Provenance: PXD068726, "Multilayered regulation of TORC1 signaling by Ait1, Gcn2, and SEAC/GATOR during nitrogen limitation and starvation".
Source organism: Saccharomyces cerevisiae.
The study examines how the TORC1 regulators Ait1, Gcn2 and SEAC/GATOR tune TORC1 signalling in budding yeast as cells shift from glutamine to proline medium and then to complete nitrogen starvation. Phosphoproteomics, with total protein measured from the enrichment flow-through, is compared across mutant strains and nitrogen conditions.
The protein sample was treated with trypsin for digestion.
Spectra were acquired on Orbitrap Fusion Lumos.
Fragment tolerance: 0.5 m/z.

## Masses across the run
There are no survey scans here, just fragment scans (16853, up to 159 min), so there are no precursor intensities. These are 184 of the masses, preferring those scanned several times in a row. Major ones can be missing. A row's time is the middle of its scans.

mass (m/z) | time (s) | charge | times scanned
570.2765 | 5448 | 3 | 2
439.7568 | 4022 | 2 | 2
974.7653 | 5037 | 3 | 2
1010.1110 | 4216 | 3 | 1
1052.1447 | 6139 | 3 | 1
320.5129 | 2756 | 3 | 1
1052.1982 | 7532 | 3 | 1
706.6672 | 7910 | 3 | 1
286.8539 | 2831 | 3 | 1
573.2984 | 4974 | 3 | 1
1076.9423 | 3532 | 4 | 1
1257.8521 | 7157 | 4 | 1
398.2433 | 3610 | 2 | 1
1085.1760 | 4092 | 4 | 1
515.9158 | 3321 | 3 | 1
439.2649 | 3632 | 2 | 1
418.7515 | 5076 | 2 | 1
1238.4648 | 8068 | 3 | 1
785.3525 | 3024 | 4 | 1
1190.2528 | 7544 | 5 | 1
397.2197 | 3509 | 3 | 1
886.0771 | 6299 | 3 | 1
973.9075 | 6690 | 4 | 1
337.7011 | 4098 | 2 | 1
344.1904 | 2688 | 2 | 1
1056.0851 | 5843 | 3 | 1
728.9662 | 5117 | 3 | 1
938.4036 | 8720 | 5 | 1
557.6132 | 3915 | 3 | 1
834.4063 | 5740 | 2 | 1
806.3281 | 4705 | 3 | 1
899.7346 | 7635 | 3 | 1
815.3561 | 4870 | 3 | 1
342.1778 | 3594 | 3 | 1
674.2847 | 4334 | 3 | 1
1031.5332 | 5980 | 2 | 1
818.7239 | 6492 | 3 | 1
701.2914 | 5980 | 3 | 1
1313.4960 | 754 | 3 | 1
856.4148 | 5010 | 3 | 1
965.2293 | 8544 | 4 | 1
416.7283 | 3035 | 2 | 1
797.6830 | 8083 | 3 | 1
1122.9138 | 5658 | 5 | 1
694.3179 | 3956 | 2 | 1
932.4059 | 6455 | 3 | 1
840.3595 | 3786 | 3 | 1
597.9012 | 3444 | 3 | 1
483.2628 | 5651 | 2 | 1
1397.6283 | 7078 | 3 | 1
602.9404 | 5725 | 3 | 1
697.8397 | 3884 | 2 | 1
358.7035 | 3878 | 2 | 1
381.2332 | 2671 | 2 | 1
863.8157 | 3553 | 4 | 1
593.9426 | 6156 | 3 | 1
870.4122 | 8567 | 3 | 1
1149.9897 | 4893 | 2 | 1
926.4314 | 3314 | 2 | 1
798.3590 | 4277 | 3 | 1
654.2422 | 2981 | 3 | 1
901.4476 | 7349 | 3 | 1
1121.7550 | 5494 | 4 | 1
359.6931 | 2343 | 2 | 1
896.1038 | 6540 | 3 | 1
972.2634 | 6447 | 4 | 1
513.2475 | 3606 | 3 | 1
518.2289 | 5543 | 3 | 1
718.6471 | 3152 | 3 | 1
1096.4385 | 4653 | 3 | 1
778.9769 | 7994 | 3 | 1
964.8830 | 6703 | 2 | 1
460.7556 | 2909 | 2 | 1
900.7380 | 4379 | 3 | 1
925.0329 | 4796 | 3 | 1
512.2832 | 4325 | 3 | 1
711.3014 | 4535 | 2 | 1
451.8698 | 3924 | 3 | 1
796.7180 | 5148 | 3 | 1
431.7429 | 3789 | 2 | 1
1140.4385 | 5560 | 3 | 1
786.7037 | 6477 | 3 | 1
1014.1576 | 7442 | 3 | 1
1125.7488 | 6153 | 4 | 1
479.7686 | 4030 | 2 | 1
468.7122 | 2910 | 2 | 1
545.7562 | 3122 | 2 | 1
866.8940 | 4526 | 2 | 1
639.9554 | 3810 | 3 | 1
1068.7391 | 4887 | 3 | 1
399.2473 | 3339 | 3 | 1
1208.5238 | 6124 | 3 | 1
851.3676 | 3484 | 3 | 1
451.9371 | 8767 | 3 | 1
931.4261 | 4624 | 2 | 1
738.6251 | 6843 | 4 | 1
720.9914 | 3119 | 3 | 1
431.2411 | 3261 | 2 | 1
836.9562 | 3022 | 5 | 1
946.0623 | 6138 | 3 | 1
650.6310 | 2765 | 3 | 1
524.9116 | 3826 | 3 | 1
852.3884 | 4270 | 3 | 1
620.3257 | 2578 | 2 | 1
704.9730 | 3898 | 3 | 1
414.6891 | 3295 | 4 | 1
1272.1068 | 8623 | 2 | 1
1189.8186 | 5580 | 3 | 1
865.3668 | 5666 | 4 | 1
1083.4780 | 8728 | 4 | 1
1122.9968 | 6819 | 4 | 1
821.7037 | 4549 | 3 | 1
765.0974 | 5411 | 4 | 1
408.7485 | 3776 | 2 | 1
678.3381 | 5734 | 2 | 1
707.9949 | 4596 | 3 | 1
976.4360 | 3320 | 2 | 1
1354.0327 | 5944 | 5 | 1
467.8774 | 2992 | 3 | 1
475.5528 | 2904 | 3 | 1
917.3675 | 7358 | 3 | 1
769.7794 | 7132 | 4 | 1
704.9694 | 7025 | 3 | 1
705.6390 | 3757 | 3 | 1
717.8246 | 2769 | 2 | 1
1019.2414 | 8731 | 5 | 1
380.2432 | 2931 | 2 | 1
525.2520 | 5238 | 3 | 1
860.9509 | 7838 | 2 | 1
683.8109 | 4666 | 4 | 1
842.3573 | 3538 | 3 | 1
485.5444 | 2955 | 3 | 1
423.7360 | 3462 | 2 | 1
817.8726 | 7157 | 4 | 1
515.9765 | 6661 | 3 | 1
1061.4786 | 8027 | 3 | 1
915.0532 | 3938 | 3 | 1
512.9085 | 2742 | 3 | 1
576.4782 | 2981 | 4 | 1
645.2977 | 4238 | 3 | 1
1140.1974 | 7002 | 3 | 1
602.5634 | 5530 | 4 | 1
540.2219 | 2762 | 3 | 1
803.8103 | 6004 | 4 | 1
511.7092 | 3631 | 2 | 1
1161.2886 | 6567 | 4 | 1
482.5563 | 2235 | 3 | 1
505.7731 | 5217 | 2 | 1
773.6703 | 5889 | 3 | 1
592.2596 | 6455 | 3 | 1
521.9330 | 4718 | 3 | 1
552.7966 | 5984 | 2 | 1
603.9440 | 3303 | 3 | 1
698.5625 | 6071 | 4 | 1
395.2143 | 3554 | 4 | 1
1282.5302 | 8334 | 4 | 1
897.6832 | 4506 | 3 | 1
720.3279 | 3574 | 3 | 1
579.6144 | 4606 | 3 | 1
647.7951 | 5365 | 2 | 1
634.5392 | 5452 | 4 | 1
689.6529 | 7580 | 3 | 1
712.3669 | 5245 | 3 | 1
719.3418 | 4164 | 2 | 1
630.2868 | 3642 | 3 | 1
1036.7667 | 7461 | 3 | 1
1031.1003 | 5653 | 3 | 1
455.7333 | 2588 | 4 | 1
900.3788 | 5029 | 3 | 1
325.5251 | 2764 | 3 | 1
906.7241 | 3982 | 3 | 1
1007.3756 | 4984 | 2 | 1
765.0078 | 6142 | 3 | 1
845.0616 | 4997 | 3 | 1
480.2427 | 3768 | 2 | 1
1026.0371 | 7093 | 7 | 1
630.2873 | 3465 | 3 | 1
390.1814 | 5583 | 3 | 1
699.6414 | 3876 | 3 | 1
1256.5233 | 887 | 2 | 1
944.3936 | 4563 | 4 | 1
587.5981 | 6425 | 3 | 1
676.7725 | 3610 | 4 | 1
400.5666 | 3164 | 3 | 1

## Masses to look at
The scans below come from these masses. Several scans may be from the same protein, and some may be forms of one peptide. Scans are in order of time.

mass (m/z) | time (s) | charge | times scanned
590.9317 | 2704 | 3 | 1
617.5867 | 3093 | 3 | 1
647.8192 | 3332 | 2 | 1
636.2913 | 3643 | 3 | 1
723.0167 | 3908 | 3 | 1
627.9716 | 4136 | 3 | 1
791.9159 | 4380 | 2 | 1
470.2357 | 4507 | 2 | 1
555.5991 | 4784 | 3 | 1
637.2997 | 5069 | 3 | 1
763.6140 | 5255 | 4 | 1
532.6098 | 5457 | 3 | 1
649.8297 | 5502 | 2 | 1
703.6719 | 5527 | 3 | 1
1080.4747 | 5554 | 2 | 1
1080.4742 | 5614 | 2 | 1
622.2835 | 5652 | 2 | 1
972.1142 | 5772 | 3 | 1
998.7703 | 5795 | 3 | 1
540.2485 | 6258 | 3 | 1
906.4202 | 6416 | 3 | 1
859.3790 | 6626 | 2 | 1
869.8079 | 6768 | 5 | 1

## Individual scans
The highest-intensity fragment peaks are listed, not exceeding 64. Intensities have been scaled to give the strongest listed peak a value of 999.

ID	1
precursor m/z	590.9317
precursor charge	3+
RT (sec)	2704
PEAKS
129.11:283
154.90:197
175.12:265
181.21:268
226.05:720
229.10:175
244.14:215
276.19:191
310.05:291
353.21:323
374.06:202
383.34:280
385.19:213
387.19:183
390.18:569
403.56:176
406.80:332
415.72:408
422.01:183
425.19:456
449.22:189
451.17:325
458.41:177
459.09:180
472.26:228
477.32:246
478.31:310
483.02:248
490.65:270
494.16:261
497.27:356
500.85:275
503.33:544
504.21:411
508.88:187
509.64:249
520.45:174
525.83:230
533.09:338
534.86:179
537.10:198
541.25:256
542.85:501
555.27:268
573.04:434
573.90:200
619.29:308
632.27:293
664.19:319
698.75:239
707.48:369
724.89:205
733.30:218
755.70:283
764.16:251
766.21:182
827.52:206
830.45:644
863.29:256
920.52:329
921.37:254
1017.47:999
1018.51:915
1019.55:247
Leading candidate: ENNSGDHPGSGSELNTR, confident, 99%
From: Protein ECM21 (ECM21, P38167)
Assigned peaks:
175.12 y1
226.05 b2-H2O
244.14 b2
276.19 y2
390.18 y3
503.33 y4
632.27 y5
664.19 y13^2
707.48 y14^2
863.29 y8
920.52 y9
1017.47 y10

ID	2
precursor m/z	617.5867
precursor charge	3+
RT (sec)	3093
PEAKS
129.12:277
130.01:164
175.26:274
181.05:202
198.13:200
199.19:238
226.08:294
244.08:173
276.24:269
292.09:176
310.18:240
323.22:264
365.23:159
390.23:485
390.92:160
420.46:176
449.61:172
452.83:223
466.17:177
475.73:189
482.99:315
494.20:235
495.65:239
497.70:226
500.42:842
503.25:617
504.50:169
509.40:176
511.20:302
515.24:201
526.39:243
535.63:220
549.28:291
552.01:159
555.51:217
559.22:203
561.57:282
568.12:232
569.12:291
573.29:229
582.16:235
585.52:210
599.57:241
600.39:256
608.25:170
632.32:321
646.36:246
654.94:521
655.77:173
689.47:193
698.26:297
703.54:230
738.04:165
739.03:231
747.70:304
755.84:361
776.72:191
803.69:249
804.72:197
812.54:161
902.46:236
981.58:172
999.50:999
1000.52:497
Against scan 1, this peptide measures about 79.96 Da heavier. The peaks in common include that scan's b2, y1, y2, y3, y4 and y5. Moved by the same mass, divided by the ion's charge: scan 1's y14^2 to 747.70.
Leading candidate: ENNSGDHPGS(ph)GSELNTR, likely, 65%; ENNSGDHPGSGS(ph)ELNTR, unlikely, 35%
These differ only in where the modification sits.
From: Protein ECM21 (ECM21, P38167)
Assigned peaks, assuming the first:
175.26 y1
226.08 b2-H2O
244.08 b2
276.24 y2
390.23 y3
500.42 y10-H3PO4^2 or y9^2
503.25 y4
549.28 y10^2
561.57 b12-H3PO4^2
632.32 y5
654.94 y13-H3PO4^2
747.70 y14^2
812.54 y16-H3PO4^2
902.46 y9-H3PO4

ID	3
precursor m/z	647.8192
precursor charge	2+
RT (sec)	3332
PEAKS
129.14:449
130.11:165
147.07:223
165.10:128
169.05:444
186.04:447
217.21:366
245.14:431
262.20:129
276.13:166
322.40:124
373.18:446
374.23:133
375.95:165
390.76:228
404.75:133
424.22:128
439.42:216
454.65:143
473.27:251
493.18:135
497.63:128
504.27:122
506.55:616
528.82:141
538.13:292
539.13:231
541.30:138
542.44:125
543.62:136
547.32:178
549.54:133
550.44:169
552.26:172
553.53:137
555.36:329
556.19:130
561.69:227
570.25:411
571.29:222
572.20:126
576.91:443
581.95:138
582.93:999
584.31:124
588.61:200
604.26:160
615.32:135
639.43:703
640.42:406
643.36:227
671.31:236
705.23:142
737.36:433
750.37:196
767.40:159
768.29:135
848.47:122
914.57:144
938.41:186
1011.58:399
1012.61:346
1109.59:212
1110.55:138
Leading candidate: GQPFQPS(ph)PTKK, probable, 90%; GQPFQPSPT(ph)KK, unlikely, 5%
These differ only in where the modification sits.
From: Protein ECM21 (ECM21, P38167)
Assigned peaks, assuming the first:
129.14 y1-H2O
147.07 y1
169.05 b2-NH3
186.04 b2
473.27 y4
506.55 y9-H3PO4^2 or y8^2
541.30 b5-NH3
555.36 y9^2
570.25 y10-H3PO4^2
737.36 y6
767.40 y7-H3PO4
914.57 y8-H3PO4
1011.58 y9-H3PO4
1109.59 y9
1110.55 y9 13C

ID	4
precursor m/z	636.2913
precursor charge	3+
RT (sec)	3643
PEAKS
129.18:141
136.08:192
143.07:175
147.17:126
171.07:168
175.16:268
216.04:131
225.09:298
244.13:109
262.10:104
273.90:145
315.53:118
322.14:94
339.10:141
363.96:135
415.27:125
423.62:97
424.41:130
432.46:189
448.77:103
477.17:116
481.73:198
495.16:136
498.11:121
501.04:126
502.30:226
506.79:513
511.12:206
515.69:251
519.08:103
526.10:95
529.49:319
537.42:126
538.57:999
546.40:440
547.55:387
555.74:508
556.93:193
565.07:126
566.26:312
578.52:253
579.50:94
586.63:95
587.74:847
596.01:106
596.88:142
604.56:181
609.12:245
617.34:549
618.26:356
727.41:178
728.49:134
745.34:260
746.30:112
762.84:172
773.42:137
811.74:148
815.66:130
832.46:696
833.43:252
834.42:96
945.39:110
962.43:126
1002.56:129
Leading candidate: SHNSS(ph)PTNGLSQANGTVR, possible, 60%; SHNS(ph)SPTNGLSQANGTVR, unlikely, 30%
These differ only in where the modification sits.
From: Protein ECM21 (ECM21, P38167)
Assigned peaks, assuming the first:
175.16 y1
225.09 b2
273.90 y5^2
322.14 b3-NH3
339.10 b3
415.27 y4-NH3
481.73 b9^2
495.16 b5-H3PO4
529.49 b10-H2O^2
538.57 b10^2
546.40 y5
596.88 b12-H3PO4^2
617.34 y6
727.41 y7-H2O
745.34 y7
746.30 y7 13C
832.46 y8
833.43 y8 13C
962.43 b9
1002.56 y10

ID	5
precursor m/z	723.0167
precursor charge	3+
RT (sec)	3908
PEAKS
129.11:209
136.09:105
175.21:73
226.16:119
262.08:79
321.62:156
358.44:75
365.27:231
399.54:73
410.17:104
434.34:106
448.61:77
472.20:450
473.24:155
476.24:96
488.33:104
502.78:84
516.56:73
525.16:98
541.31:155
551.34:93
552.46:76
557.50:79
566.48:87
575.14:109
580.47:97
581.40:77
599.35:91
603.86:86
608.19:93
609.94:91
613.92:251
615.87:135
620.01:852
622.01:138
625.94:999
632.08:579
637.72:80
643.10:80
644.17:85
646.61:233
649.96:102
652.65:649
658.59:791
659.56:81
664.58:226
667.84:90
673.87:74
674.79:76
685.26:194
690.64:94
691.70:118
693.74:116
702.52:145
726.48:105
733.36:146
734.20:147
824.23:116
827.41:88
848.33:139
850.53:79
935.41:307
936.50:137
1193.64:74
Leading candidate: RHS(ph)TTAIQGSISDSATTTPR, possible, 40%; RHST(ph)TAIQGSISDSATTTPR, unlikely, 30%; RHSTT(ph)AIQGSISDSATTTPR, unlikely, 20%
These differ only in where the modification sits.
From: Protein ECM21 (ECM21, P38167)
Assigned peaks, assuming the first:
129.11 a1
175.21 y1
488.33 b8^2
551.34 b10-H2O^2
575.14 y5
690.64 parent-H3PO4^3
733.36 y7
734.20 b6
848.33 y8
935.41 y9
936.50 y9 13C

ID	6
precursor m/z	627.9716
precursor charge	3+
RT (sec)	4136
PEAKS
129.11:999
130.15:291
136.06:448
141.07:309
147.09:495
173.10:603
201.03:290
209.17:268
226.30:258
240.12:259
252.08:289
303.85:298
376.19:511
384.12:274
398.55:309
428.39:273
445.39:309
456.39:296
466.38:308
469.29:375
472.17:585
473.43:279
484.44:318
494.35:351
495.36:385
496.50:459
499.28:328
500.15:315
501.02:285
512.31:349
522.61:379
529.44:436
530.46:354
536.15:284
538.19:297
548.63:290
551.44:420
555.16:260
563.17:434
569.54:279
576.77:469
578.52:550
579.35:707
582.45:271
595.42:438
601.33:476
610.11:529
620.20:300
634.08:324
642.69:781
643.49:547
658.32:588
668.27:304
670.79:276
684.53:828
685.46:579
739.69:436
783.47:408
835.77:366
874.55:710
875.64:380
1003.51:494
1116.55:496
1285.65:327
Leading candidate: LSSET(ph)PALESEGPQTKK, probable, 90%; LSS(ph)ETPALESEGPQTKK, unlikely, 5%
These differ only in where the modification sits.
From: Multisite-specific tRNA:(cytosine-C(5))-methyltransferase (NCL1, P38205)
Assigned peaks, assuming the first:
129.11 y1-H2O
147.09 y1
173.10 a2
201.03 b2
209.17 b4^2
376.19 y3
499.28 b10-H3PO4^2
548.63 b10^2
595.42 parent-H3PO4^3
601.33 y5
642.69 y12^2
658.32 y6
668.27 b7-H3PO4
684.53 y13-H3PO4^2
874.55 y8
875.64 y8 13C
1003.51 y9
1116.55 y10

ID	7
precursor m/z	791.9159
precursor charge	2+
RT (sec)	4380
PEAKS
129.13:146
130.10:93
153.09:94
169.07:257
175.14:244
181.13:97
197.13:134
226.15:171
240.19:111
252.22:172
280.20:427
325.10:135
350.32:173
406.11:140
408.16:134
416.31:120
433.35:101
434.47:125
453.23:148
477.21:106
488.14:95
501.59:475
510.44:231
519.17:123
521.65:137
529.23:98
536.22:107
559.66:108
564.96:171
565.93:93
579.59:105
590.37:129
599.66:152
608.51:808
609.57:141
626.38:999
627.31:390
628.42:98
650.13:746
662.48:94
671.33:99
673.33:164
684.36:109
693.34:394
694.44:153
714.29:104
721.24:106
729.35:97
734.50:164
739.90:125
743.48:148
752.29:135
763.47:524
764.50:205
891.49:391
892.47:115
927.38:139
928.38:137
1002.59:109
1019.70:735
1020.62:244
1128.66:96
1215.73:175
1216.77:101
Leading candidate: VST(ph)PVQQHPLLQR, likely, 80%; VS(ph)TPVQQHPLLQR, unlikely, 20%
These differ only in where the modification sits.
From: Protein SMY2 (SMY2, P32909)
Assigned peaks, assuming the first:
169.07 b2-H2O
175.14 y1
416.31 y3
510.44 y8^2
529.23 y4
536.22 a5
608.51 y10^2
626.38 y5
627.31 y5 13C
650.13 y11-H3PO4^2
693.34 y12-H3PO4^2
763.47 y6
764.50 y6 13C
891.49 y7
892.47 y7 13C
1002.59 y8-NH3
1019.70 y8
1020.62 y8 13C
1215.73 y10
1216.77 y10 13C

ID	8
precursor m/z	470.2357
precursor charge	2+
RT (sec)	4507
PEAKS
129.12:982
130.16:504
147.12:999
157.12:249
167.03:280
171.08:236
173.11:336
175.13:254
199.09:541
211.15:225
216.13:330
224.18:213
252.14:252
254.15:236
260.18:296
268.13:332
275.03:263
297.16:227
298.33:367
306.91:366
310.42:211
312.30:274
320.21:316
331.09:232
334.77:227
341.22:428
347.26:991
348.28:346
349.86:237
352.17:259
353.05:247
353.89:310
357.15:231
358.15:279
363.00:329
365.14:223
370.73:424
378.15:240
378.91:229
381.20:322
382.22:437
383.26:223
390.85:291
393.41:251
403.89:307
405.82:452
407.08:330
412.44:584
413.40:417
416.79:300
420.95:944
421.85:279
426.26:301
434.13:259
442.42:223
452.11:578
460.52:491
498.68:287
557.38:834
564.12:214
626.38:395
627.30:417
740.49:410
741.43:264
Leading candidate: TNS(ph)PISLK, confident, 98%
From: Mitosis inhibitor protein kinase SWE1 (SWE1, P32944)
Assigned peaks:
129.12 y1-H2O
147.12 y1
199.09 b2-NH3
216.13 b2
260.18 y2
347.26 y3
363.00 y6^2
365.14 b3-H2O
382.22 b4-H3PO4
420.95 parent-H3PO4^2
557.38 y5
626.38 y6-H3PO4
740.49 y7-H3PO4

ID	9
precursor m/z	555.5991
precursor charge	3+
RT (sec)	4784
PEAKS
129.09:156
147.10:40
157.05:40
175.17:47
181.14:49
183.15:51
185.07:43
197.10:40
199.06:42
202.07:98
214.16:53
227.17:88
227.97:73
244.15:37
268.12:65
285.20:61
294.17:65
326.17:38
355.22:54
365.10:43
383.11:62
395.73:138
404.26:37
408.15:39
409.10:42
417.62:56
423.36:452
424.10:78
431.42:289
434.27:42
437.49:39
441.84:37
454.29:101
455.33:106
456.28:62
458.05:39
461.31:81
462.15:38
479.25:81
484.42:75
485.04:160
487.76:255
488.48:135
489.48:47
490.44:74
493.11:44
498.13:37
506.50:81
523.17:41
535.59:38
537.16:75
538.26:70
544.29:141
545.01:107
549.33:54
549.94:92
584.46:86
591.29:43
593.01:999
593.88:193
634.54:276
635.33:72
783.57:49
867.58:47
Leading candidate: SNT(ph)PLLGGRHPLS(ph)R, probable, 95%
From: Protein SMY2 (SMY2, P32909)
Assigned peaks:
175.17 y1
185.07 b2-NH3
202.07 b2
244.15 y2-H3PO4
285.20 b3-H3PO4
365.10 b3-H2O
383.11 b3
423.36 y6^2
431.42 y8-H3PO4^2
454.29 y4-H3PO4
455.33 y3
487.76 y9-H3PO4^2
544.29 y10-H3PO4^2
549.94 parent-H2O^3
584.46 y10-H2O^2
591.29 y5-H3PO4

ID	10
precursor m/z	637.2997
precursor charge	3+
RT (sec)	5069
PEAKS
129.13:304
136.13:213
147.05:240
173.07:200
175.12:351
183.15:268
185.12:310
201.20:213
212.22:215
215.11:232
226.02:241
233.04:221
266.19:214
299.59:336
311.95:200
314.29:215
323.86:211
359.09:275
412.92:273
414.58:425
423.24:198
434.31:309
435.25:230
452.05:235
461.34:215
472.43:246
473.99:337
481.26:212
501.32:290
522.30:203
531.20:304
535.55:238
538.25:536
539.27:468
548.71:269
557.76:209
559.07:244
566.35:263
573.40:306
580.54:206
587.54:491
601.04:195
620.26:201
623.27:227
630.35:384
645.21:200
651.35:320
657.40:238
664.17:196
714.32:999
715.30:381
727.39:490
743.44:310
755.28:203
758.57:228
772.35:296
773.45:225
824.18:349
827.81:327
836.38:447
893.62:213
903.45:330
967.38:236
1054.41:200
Leading candidate: KHS(ph)VPNISMNALDM(ox)TR, likely, 80%; KHSVPNIS(ph)MNALDM(ox)TR, unlikely, 15%
These differ only in where the modification sits.
From: 6-phosphogluconolactonase-like protein 2 (SOL2, P37262)
Assigned peaks, assuming the first:
175.12 y1
212.22 y3^2
266.19 b2
423.24 y3
434.31 b4-H3PO4
472.43 b8^2
538.25 y4
630.35 b11^2
651.35 y5
743.44 b6
836.38 y7
967.38 y8
1054.41 y9

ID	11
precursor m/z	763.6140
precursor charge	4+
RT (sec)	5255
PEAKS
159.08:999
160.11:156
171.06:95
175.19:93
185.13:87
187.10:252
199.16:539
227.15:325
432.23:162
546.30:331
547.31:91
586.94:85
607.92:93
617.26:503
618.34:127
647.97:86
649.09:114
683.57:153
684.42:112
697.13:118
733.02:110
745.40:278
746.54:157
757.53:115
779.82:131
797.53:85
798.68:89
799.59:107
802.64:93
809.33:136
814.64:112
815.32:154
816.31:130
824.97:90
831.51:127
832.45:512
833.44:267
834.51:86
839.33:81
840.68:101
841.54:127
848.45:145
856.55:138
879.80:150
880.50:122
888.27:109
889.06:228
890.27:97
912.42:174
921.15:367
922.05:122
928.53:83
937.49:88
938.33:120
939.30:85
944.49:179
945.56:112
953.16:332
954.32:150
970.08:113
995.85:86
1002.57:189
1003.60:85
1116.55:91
Leading candidate: LLST(ph)PS(ph)PVNRSHNSSPTNGLSQANGTVR, unlikely, 15%; LLSTPS(ph)PVNRSHNSS(ph)PTNGLSQANGTVR, unlikely, 15%; LLST(ph)PSPVNRSHNSS(ph)PTNGLSQANGTVR, unlikely, 15%; LLS(ph)TPS(ph)PVNRSHNSSPTNGLSQANGTVR, unlikely, 5%
These differ only in where the modification sits.
From: Protein ECM21 (ECM21, P38167), if the peptide is right
Assigned peaks, assuming the first:
175.19 y1
199.16 a2
227.15 b2
432.23 y4
546.30 y5
547.31 y5 13C
607.92 b11-H3PO4^2
617.26 y6
618.34 y6 13C
745.40 y7
746.54 y7 13C
832.45 y8
833.44 y8 13C
928.53 y9-NH3
945.56 y9
1002.57 y10
1003.60 y10 13C
1116.55 y11

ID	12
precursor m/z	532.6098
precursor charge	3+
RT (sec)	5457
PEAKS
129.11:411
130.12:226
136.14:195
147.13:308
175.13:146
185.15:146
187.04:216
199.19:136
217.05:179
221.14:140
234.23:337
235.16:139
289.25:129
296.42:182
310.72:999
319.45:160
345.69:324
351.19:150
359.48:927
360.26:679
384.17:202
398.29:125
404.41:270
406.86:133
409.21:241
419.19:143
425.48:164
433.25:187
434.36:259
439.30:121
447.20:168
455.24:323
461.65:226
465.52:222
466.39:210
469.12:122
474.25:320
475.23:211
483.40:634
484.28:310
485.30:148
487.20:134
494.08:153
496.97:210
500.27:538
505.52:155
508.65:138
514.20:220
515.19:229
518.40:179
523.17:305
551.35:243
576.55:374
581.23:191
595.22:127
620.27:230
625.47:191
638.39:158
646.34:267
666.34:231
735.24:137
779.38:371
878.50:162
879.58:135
Leading candidate: RGS(ph)TVHVIDFGLSK, possible, 60%; RGST(ph)VHVIDFGLSK, unlikely, 35%
These differ only in where the modification sits.
From: Casein kinase I homolog HRR25 (HRR25, P29295)
Assigned peaks, assuming the first:
129.11 a1 or y1-H2O
147.13 y1
234.23 y2
310.72 b6-H3PO4^2
384.17 b4-H3PO4
404.41 y4
409.21 b7^2
455.24 b12^3
474.25 b9-H3PO4^2
500.27 parent-H3PO4^3
508.65 y9^2
523.17 b9^2
551.35 y5
576.55 b11-H3PO4^2
581.23 b5
620.27 b6-H3PO4
625.47 b11^2
666.34 y6
779.38 y7
878.50 y8

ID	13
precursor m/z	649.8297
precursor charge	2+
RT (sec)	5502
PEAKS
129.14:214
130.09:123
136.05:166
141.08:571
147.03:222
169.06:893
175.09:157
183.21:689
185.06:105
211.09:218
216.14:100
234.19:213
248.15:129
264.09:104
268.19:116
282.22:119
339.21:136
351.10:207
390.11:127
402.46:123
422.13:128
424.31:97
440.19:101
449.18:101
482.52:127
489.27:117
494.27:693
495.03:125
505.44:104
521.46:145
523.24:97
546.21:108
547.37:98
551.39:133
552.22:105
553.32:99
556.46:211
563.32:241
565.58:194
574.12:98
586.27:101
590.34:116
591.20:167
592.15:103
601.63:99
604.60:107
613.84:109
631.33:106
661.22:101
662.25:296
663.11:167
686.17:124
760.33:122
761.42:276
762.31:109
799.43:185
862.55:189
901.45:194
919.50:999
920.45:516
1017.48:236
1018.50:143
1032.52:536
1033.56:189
Leading candidate: APIGTVVS(ph)PYSK, confident, 99%
From: Protein SMY2 (SMY2, P32909)
Assigned peaks:
129.14 y1-H2O
136.05 immonium Y
141.08 a2
147.03 y1
169.06 b2
216.14 y2-H2O
234.19 y2
264.09 b3-H2O
282.22 b3
339.21 b4
440.19 b5
494.27 y4
563.32 y5-H3PO4
661.22 y5
760.33 y6
761.42 y7-H3PO4
762.31 y7-H3PO4 13C
862.55 y8-H3PO4
919.50 y9-H3PO4
920.45 y9-H3PO4 13C
1017.48 y9
1018.50 y9 13C
1032.52 y10-H3PO4
1033.56 y10-H3PO4 13C

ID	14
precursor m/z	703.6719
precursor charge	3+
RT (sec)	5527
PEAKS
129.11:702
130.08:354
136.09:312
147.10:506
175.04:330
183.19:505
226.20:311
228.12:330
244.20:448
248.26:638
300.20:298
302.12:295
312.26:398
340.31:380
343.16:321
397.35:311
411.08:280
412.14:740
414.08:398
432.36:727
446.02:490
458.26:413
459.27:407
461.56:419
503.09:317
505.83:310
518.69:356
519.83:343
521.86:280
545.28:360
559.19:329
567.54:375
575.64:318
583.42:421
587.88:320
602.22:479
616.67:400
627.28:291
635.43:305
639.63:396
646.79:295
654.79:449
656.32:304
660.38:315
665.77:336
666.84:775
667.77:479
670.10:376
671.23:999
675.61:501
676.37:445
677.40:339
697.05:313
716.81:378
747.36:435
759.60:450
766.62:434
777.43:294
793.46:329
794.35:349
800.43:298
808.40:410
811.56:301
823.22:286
Leading candidate: RWS(ph)PFHENESVTTPITK, confident, 99%
From: Mitosis inhibitor protein kinase SWE1 (SWE1, P32944)
Assigned peaks:
129.11 a1 or y1-H2O
147.10 y1
248.26 y2
343.16 b2
458.26 y4
545.28 y10^2
559.19 y5
627.28 b10-H3PO4^2
660.38 y6
671.23 parent-H3PO4^3
759.60 y7
777.43 b13-H3PO4^2
800.43 y14^2

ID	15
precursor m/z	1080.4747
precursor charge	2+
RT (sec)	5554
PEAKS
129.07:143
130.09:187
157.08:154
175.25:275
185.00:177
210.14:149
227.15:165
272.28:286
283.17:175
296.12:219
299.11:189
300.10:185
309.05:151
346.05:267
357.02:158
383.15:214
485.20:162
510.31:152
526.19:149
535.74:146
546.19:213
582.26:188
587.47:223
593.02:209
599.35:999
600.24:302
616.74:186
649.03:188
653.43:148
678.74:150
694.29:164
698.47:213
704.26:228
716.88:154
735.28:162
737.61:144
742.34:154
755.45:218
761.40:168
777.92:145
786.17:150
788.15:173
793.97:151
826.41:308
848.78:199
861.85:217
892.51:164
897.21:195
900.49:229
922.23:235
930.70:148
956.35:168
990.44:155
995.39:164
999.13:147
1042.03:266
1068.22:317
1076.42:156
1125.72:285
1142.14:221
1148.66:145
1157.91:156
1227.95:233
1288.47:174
Leading candidate: TTSVSGPSGYS(ph)DDAGVPNVNR, likely, 65%; TTSVSGPS(ph)GYSDDAGVPNVNR, unlikely, 10%; TT(ph)SVSGPSGYSDDAGVPNVNR, unlikely, 5%; T(ph)TSVSGPSGYSDDAGVPNVNR, unlikely, 5%
These differ only in where the modification sits.
From: Protein ECM21 (ECM21, P38167)
Assigned peaks, assuming the first:
157.08 y1-H2O
175.25 y1 or a2
599.35 y5
600.24 y5 13C
698.47 y6
716.88 y14-H3PO4^2
755.45 y7
826.41 y8
1076.42 a11

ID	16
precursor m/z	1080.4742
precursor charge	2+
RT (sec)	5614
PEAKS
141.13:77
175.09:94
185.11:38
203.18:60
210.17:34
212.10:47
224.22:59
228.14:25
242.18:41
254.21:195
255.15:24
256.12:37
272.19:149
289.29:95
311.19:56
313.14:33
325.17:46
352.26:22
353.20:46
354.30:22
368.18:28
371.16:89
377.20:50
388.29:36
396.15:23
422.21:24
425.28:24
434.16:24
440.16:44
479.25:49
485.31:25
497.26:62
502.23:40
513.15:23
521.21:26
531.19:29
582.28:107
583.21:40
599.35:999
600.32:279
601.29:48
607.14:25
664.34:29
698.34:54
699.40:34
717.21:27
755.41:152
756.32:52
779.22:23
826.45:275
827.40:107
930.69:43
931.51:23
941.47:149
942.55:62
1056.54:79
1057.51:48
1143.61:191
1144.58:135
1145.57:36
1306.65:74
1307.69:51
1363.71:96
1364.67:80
Leading candidate: TTSVSGPS(ph)GYSDDAGVPNVNR, possible, 55%; TTSVS(ph)GPSGYSDDAGVPNVNR, unlikely, 25%; TTS(ph)VSGPSGYSDDAGVPNVNR, unlikely, 15%
These differ only in where the modification sits.
From: Protein ECM21 (ECM21, P38167)
Assigned peaks, assuming the first:
175.09 a2 or y1
185.11 b2-H2O
203.18 b2
272.19 b3-H2O or y2-NH3
289.29 y2
371.16 b4-H2O or y3-NH3
388.29 y3
485.31 y4-NH3
502.23 y4
582.28 y5-NH3
583.21 y5-NH3 13C
599.35 y5
600.32 y5 13C
698.34 y6
699.40 b8-H3PO4
755.41 y7
779.22 b8-H2O
826.45 y8
827.40 y8 13C
941.47 y9
942.55 y9 13C
1056.54 y10
1057.51 y10 13C
1143.61 y11
1144.58 y11 13C
1306.65 y12
1363.71 y13

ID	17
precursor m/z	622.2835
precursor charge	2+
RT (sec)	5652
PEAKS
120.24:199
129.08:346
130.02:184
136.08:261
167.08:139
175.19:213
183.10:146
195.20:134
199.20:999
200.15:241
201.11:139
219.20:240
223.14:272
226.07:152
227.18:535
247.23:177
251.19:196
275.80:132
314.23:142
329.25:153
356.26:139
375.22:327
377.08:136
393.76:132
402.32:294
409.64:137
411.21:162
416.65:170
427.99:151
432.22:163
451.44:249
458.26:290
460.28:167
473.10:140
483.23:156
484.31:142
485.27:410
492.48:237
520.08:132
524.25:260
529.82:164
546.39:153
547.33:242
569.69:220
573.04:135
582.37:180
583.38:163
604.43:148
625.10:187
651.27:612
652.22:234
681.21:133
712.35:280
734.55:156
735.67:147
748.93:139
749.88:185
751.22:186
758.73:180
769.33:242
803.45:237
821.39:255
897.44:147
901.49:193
Leading candidate: LLST(ph)PS(ph)PVNR, probable, 95%
From: Protein ECM21 (ECM21, P38167)
Assigned peaks:
175.19 y1
199.20 a2
227.18 b2
314.23 b3
375.22 y6^2
485.27 y4
651.27 y6-H3PO4

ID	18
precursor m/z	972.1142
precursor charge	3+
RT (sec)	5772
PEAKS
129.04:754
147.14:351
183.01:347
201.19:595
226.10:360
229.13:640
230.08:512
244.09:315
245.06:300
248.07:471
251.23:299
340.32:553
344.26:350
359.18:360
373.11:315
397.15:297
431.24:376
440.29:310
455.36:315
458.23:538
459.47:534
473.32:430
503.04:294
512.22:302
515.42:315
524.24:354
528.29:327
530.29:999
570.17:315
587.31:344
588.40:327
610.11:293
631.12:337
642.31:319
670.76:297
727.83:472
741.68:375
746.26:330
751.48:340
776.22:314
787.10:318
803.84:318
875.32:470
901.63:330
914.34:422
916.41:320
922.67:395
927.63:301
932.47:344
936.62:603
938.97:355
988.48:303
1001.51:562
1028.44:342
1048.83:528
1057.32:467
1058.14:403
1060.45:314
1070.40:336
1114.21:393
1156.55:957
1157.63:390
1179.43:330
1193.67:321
Leading candidate: VEDSTEAATEKLSSET(ph)PALESEGPQTK, possible, 40%; VEDSTEAAT(ph)EKLSSETPALESEGPQTK, unlikely, 15%; VEDSTEAATEKLSS(ph)ETPALESEGPQTK, unlikely, 15%; VEDSTEAATEKLS(ph)SETPALESEGPQTK, unlikely, 10%
These differ only in where the modification sits.
From: Multisite-specific tRNA:(cytosine-C(5))-methyltransferase (NCL1, P38205), if the peptide is right
Assigned peaks, assuming the first:
147.14 y1
201.19 a2
229.13 b2
248.07 y2
344.26 b3
431.24 b4
473.32 y4
530.29 y5
746.26 y7
875.32 y8
988.48 y9
1156.55 y11
1157.63 y11 13C

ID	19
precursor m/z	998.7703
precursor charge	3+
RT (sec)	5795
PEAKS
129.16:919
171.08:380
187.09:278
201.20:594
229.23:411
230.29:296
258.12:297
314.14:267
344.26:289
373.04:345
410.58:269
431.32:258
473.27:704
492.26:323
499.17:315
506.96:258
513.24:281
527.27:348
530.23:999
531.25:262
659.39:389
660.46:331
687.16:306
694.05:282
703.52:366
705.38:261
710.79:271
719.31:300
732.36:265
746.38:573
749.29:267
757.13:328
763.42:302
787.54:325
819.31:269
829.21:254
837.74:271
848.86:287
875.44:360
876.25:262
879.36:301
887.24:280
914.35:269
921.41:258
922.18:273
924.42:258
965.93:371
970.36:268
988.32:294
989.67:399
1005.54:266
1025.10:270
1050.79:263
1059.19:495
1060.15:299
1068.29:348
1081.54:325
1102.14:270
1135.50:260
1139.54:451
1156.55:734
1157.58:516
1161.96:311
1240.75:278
Leading candidate: VEDSTEAATEKLS(ph)SET(ph)PALESEGPQTK, unlikely, 25%; VEDSTEAATEKLSS(ph)ET(ph)PALESEGPQTK, unlikely, 20%; VEDSTEAATEKLS(ph)S(ph)ETPALESEGPQTK, unlikely, 15%; VEDSTEAAT(ph)EKLSSET(ph)PALESEGPQTK, unlikely, 10%
These differ only in where the modification sits.
From: Multisite-specific tRNA:(cytosine-C(5))-methyltransferase (NCL1, P38205), if the peptide is right
Assigned peaks, assuming the first:
129.16 y1-H2O
201.20 a2
229.23 b2
344.26 b3
431.32 b4
473.27 y4
513.24 y5-NH3
530.23 y5
531.25 y5 13C
659.39 y6
732.36 b7
746.38 y7
829.21 b15^2
875.44 y8
1156.55 y11
1157.58 y11 13C

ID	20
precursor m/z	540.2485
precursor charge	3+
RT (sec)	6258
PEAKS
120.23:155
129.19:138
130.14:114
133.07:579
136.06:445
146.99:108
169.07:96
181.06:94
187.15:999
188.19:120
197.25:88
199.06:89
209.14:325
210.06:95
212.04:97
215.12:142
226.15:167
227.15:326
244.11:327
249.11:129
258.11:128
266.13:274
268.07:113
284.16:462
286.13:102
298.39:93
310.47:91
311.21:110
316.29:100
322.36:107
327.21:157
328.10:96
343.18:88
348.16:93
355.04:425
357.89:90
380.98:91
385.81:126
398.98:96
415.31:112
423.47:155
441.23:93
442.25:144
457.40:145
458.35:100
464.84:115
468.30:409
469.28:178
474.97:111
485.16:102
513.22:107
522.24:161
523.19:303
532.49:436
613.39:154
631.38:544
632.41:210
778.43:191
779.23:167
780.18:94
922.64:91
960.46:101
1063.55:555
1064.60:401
Leading candidate: DQTIDS(ph)TFYLAHK, possible, 60%; DQTIDST(ph)FYLAHK, unlikely, 35%
These differ only in where the modification sits.
From: Protein NSG2 (NSG2, P53898)
Assigned peaks, assuming the first:
120.23 immonium F
136.06 immonium Y
146.99 y1
244.11 b2
266.13 y2-H2O
284.16 y2
316.29 y5^2
327.21 b3-H2O
355.04 y3
441.23 b4-NH3
468.30 y4
474.97 y8-H3PO4^2
532.49 y9-H3PO4^2
613.39 y5-H2O
631.38 y5
632.41 y5 13C
778.43 y6
1063.55 y9-H3PO4
1064.60 y9-H3PO4 13C

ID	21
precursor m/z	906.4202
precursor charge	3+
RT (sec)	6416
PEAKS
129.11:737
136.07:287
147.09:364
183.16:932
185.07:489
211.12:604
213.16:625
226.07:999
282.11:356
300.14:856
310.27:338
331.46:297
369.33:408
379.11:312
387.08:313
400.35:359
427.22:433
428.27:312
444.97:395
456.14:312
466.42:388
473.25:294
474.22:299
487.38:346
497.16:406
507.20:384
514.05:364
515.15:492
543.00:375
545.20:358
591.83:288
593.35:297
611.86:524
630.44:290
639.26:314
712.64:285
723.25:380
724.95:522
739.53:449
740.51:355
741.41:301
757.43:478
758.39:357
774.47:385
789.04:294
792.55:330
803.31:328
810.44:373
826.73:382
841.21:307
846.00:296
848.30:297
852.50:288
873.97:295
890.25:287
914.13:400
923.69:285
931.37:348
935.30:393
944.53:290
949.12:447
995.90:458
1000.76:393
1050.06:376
Leading candidate: QDSNSPQPIVS(ph)PDSSSSLSSTTSSLK selected as M+1, possible, 40%; QDSNSPQPIVSPDSSS(ph)SLSSTTSSLK selected as M+1, unlikely, 10%; QDSNSPQPIVSPDSSSS(ph)LSSTTSSLK selected as M+1, unlikely, 10%; QDSNSPQPIVSPDSS(ph)SSLSSTTSSLK selected as M+1, unlikely, 10%
These differ only in where the modification sits.
From: Protein ECM21 (ECM21, P38167), if the peptide is right
Assigned peaks, assuming the first:
129.11 y1-H2O
147.09 y1
723.25 y7 or b13^2
757.43 b7
810.44 y8
848.30 b17-H3PO4^2

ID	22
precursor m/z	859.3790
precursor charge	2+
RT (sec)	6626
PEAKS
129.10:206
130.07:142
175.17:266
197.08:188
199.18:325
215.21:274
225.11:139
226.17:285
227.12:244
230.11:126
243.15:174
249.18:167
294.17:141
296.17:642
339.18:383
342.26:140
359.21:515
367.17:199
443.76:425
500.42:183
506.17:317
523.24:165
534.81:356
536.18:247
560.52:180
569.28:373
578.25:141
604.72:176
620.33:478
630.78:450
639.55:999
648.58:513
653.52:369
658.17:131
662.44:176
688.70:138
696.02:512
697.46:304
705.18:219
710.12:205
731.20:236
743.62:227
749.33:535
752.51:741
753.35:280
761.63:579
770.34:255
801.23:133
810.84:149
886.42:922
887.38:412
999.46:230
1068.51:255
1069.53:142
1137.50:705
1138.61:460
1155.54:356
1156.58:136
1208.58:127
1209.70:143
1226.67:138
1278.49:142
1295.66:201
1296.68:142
Leading candidate: ILS(ph)ASS(ph)IHENFPSR, probable, 85%; ILS(ph)AS(ph)SIHENFPSR, unlikely, 10%
These differ only in where the modification sits.
From: Protein NSG2 (NSG2, P53898)
Assigned peaks, assuming the first:
175.17 y1
199.18 a2
296.17 b3-H3PO4
342.26 y3-NH3
359.21 y3
367.17 b4-H3PO4
443.76 y7^2
500.42 y8^2
506.17 y4
534.81 y9-H3PO4^2
578.25 y10-H3PO4^2
620.33 y5
697.46 y12-H3PO4^2
749.33 y6
810.84 parent-H3PO4^2
886.42 y7
887.38 y7 13C
999.46 y8
1068.51 y9-H3PO4
1069.53 y9-H3PO4 13C
1155.54 y10-H3PO4
1156.58 y10-H3PO4 13C
1226.67 y11-H3PO4

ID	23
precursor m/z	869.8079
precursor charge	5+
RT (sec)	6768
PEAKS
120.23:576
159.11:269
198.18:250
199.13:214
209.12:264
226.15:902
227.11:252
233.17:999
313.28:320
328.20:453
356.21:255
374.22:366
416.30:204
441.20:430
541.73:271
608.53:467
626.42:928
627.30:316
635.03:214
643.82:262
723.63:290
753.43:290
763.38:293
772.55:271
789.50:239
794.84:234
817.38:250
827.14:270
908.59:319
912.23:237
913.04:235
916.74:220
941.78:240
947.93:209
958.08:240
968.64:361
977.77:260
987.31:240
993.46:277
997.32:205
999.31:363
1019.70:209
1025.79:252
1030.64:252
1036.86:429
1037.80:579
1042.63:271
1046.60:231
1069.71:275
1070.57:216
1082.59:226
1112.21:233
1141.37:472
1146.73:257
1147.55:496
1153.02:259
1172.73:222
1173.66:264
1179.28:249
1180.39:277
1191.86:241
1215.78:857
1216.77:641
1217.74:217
Leading candidate: EPFIPQSSGVMSSS(ph)FWHGDHPESRVST(ph)PVQQHPLLQR, unlikely, 5%; EPFIPQSSGVMSS(ph)SFWHGDHPESRVST(ph)PVQQHPLLQR, unlikely, 5%; EPFIPQSSGVMS(ph)SSFWHGDHPESRVST(ph)PVQQHPLLQR, unlikely, 5%; EPFIPQSSGVMSS(ph)S(ph)FWHGDHPESRVSTPVQQHPLLQR, unlikely, 5%
These differ only in where the modification sits.
From: Protein SMY2 (SMY2, P32909), if the peptide is right
Assigned peaks, assuming the first:
120.23 immonium F
159.11 immonium W
209.12 b2-H2O or y3^2
356.21 b3-H2O
374.22 b3
416.30 y3
608.53 y10^2 or y5-H2O
626.42 y5
627.30 y5 13C
763.38 y6
1019.70 y8
1042.63 b10
1147.55 b20^2
1153.02 y19^2
1173.66 b11
1215.78 y10
1216.77 y10 13C

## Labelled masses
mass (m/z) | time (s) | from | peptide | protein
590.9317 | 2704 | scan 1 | ENNSGDHPGSGSELNTR | ECM21
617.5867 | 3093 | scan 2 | ENNSGDHPGS(ph)GSELNTR (site uncertain) | ECM21
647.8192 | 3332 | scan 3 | GQPFQPS(ph)PTKK (site uncertain) | ECM21
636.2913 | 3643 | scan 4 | SHNSS(ph)PTNGLSQANGTVR (site uncertain) | ECM21
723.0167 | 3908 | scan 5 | RHS(ph)TTAIQGSISDSATTTPR (site uncertain) | ECM21
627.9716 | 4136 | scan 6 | LSSET(ph)PALESEGPQTKK (site uncertain) | NCL1
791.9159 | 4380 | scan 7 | VST(ph)PVQQHPLLQR (site uncertain) | SMY2
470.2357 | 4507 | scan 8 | TNS(ph)PISLK | SWE1
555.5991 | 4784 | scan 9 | SNT(ph)PLLGGRHPLS(ph)R | SMY2
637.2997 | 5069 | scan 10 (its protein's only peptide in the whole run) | KHS(ph)VPNISMNALDM(ox)TR (site uncertain) | SOL2 (rests on one peptide)
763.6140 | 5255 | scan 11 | LLST(ph)PS(ph)PVNRSHNSSPTNGLSQANGTVR (only a guess) | ECM21, if the peptide is right
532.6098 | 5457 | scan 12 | RGS(ph)TVHVIDFGLSK (site uncertain) | HRR25
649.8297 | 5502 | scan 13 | APIGTVVS(ph)PYSK | SMY2
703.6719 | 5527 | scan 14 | RWS(ph)PFHENESVTTPITK | SWE1
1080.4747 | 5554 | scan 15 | TTSVSGPSGYS(ph)DDAGVPNVNR (site uncertain) | ECM21
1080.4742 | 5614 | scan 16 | TTSVSGPS(ph)GYSDDAGVPNVNR (site uncertain) | ECM21
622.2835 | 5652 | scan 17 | LLST(ph)PS(ph)PVNR | ECM21
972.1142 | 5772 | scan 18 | VEDSTEAATEKLSSET(ph)PALESEGPQTK (only a guess) | NCL1, if the peptide is right
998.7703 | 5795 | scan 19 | VEDSTEAATEKLS(ph)SET(ph)PALESEGPQTK (only a guess) | NCL1, if the peptide is right
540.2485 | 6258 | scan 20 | DQTIDS(ph)TFYLAHK (site uncertain) | NSG2
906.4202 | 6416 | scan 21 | QDSNSPQPIVS(ph)PDSSSSLSSTTSSLK selected as M+1 (only a guess) | ECM21, if the peptide is right
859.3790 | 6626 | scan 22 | ILS(ph)ASS(ph)IHENFPSR (site uncertain) | NSG2
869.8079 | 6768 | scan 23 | EPFIPQSSGVMSSS(ph)FWHGDHPESRVST(ph)PVQQHPLLQR (only a guess) | SMY2, if the peptide is right

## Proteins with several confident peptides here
- Scans 1, 2, 3, 4, 5, 15, 16 and 17: 6 peptides of Protein ECM21 (ECM21, P38167). These scans cover residues 27-37, 106-125, 297-313, 958-978 and 1025-1052 of its 1117 residues. Scans 11 and 21 may belong here too.
- Scans 7, 9 and 13: 3 peptides of Protein SMY2 (SMY2, P32909). These scans cover residues 68-81, 127-139 and 595-606 of its 740 residues. Scan 23 may belong here too.
- Scans 8 and 14: 2 peptides of Mitosis inhibitor protein kinase SWE1 (SWE1, P32944). These scans cover residues 109-125 and 131-138 of its 819 residues.
- Scans 20 and 22: 2 peptides of Protein NSG2 (NSG2, P53898). These scans cover residues 58-70 and 88-101 of its 299 residues.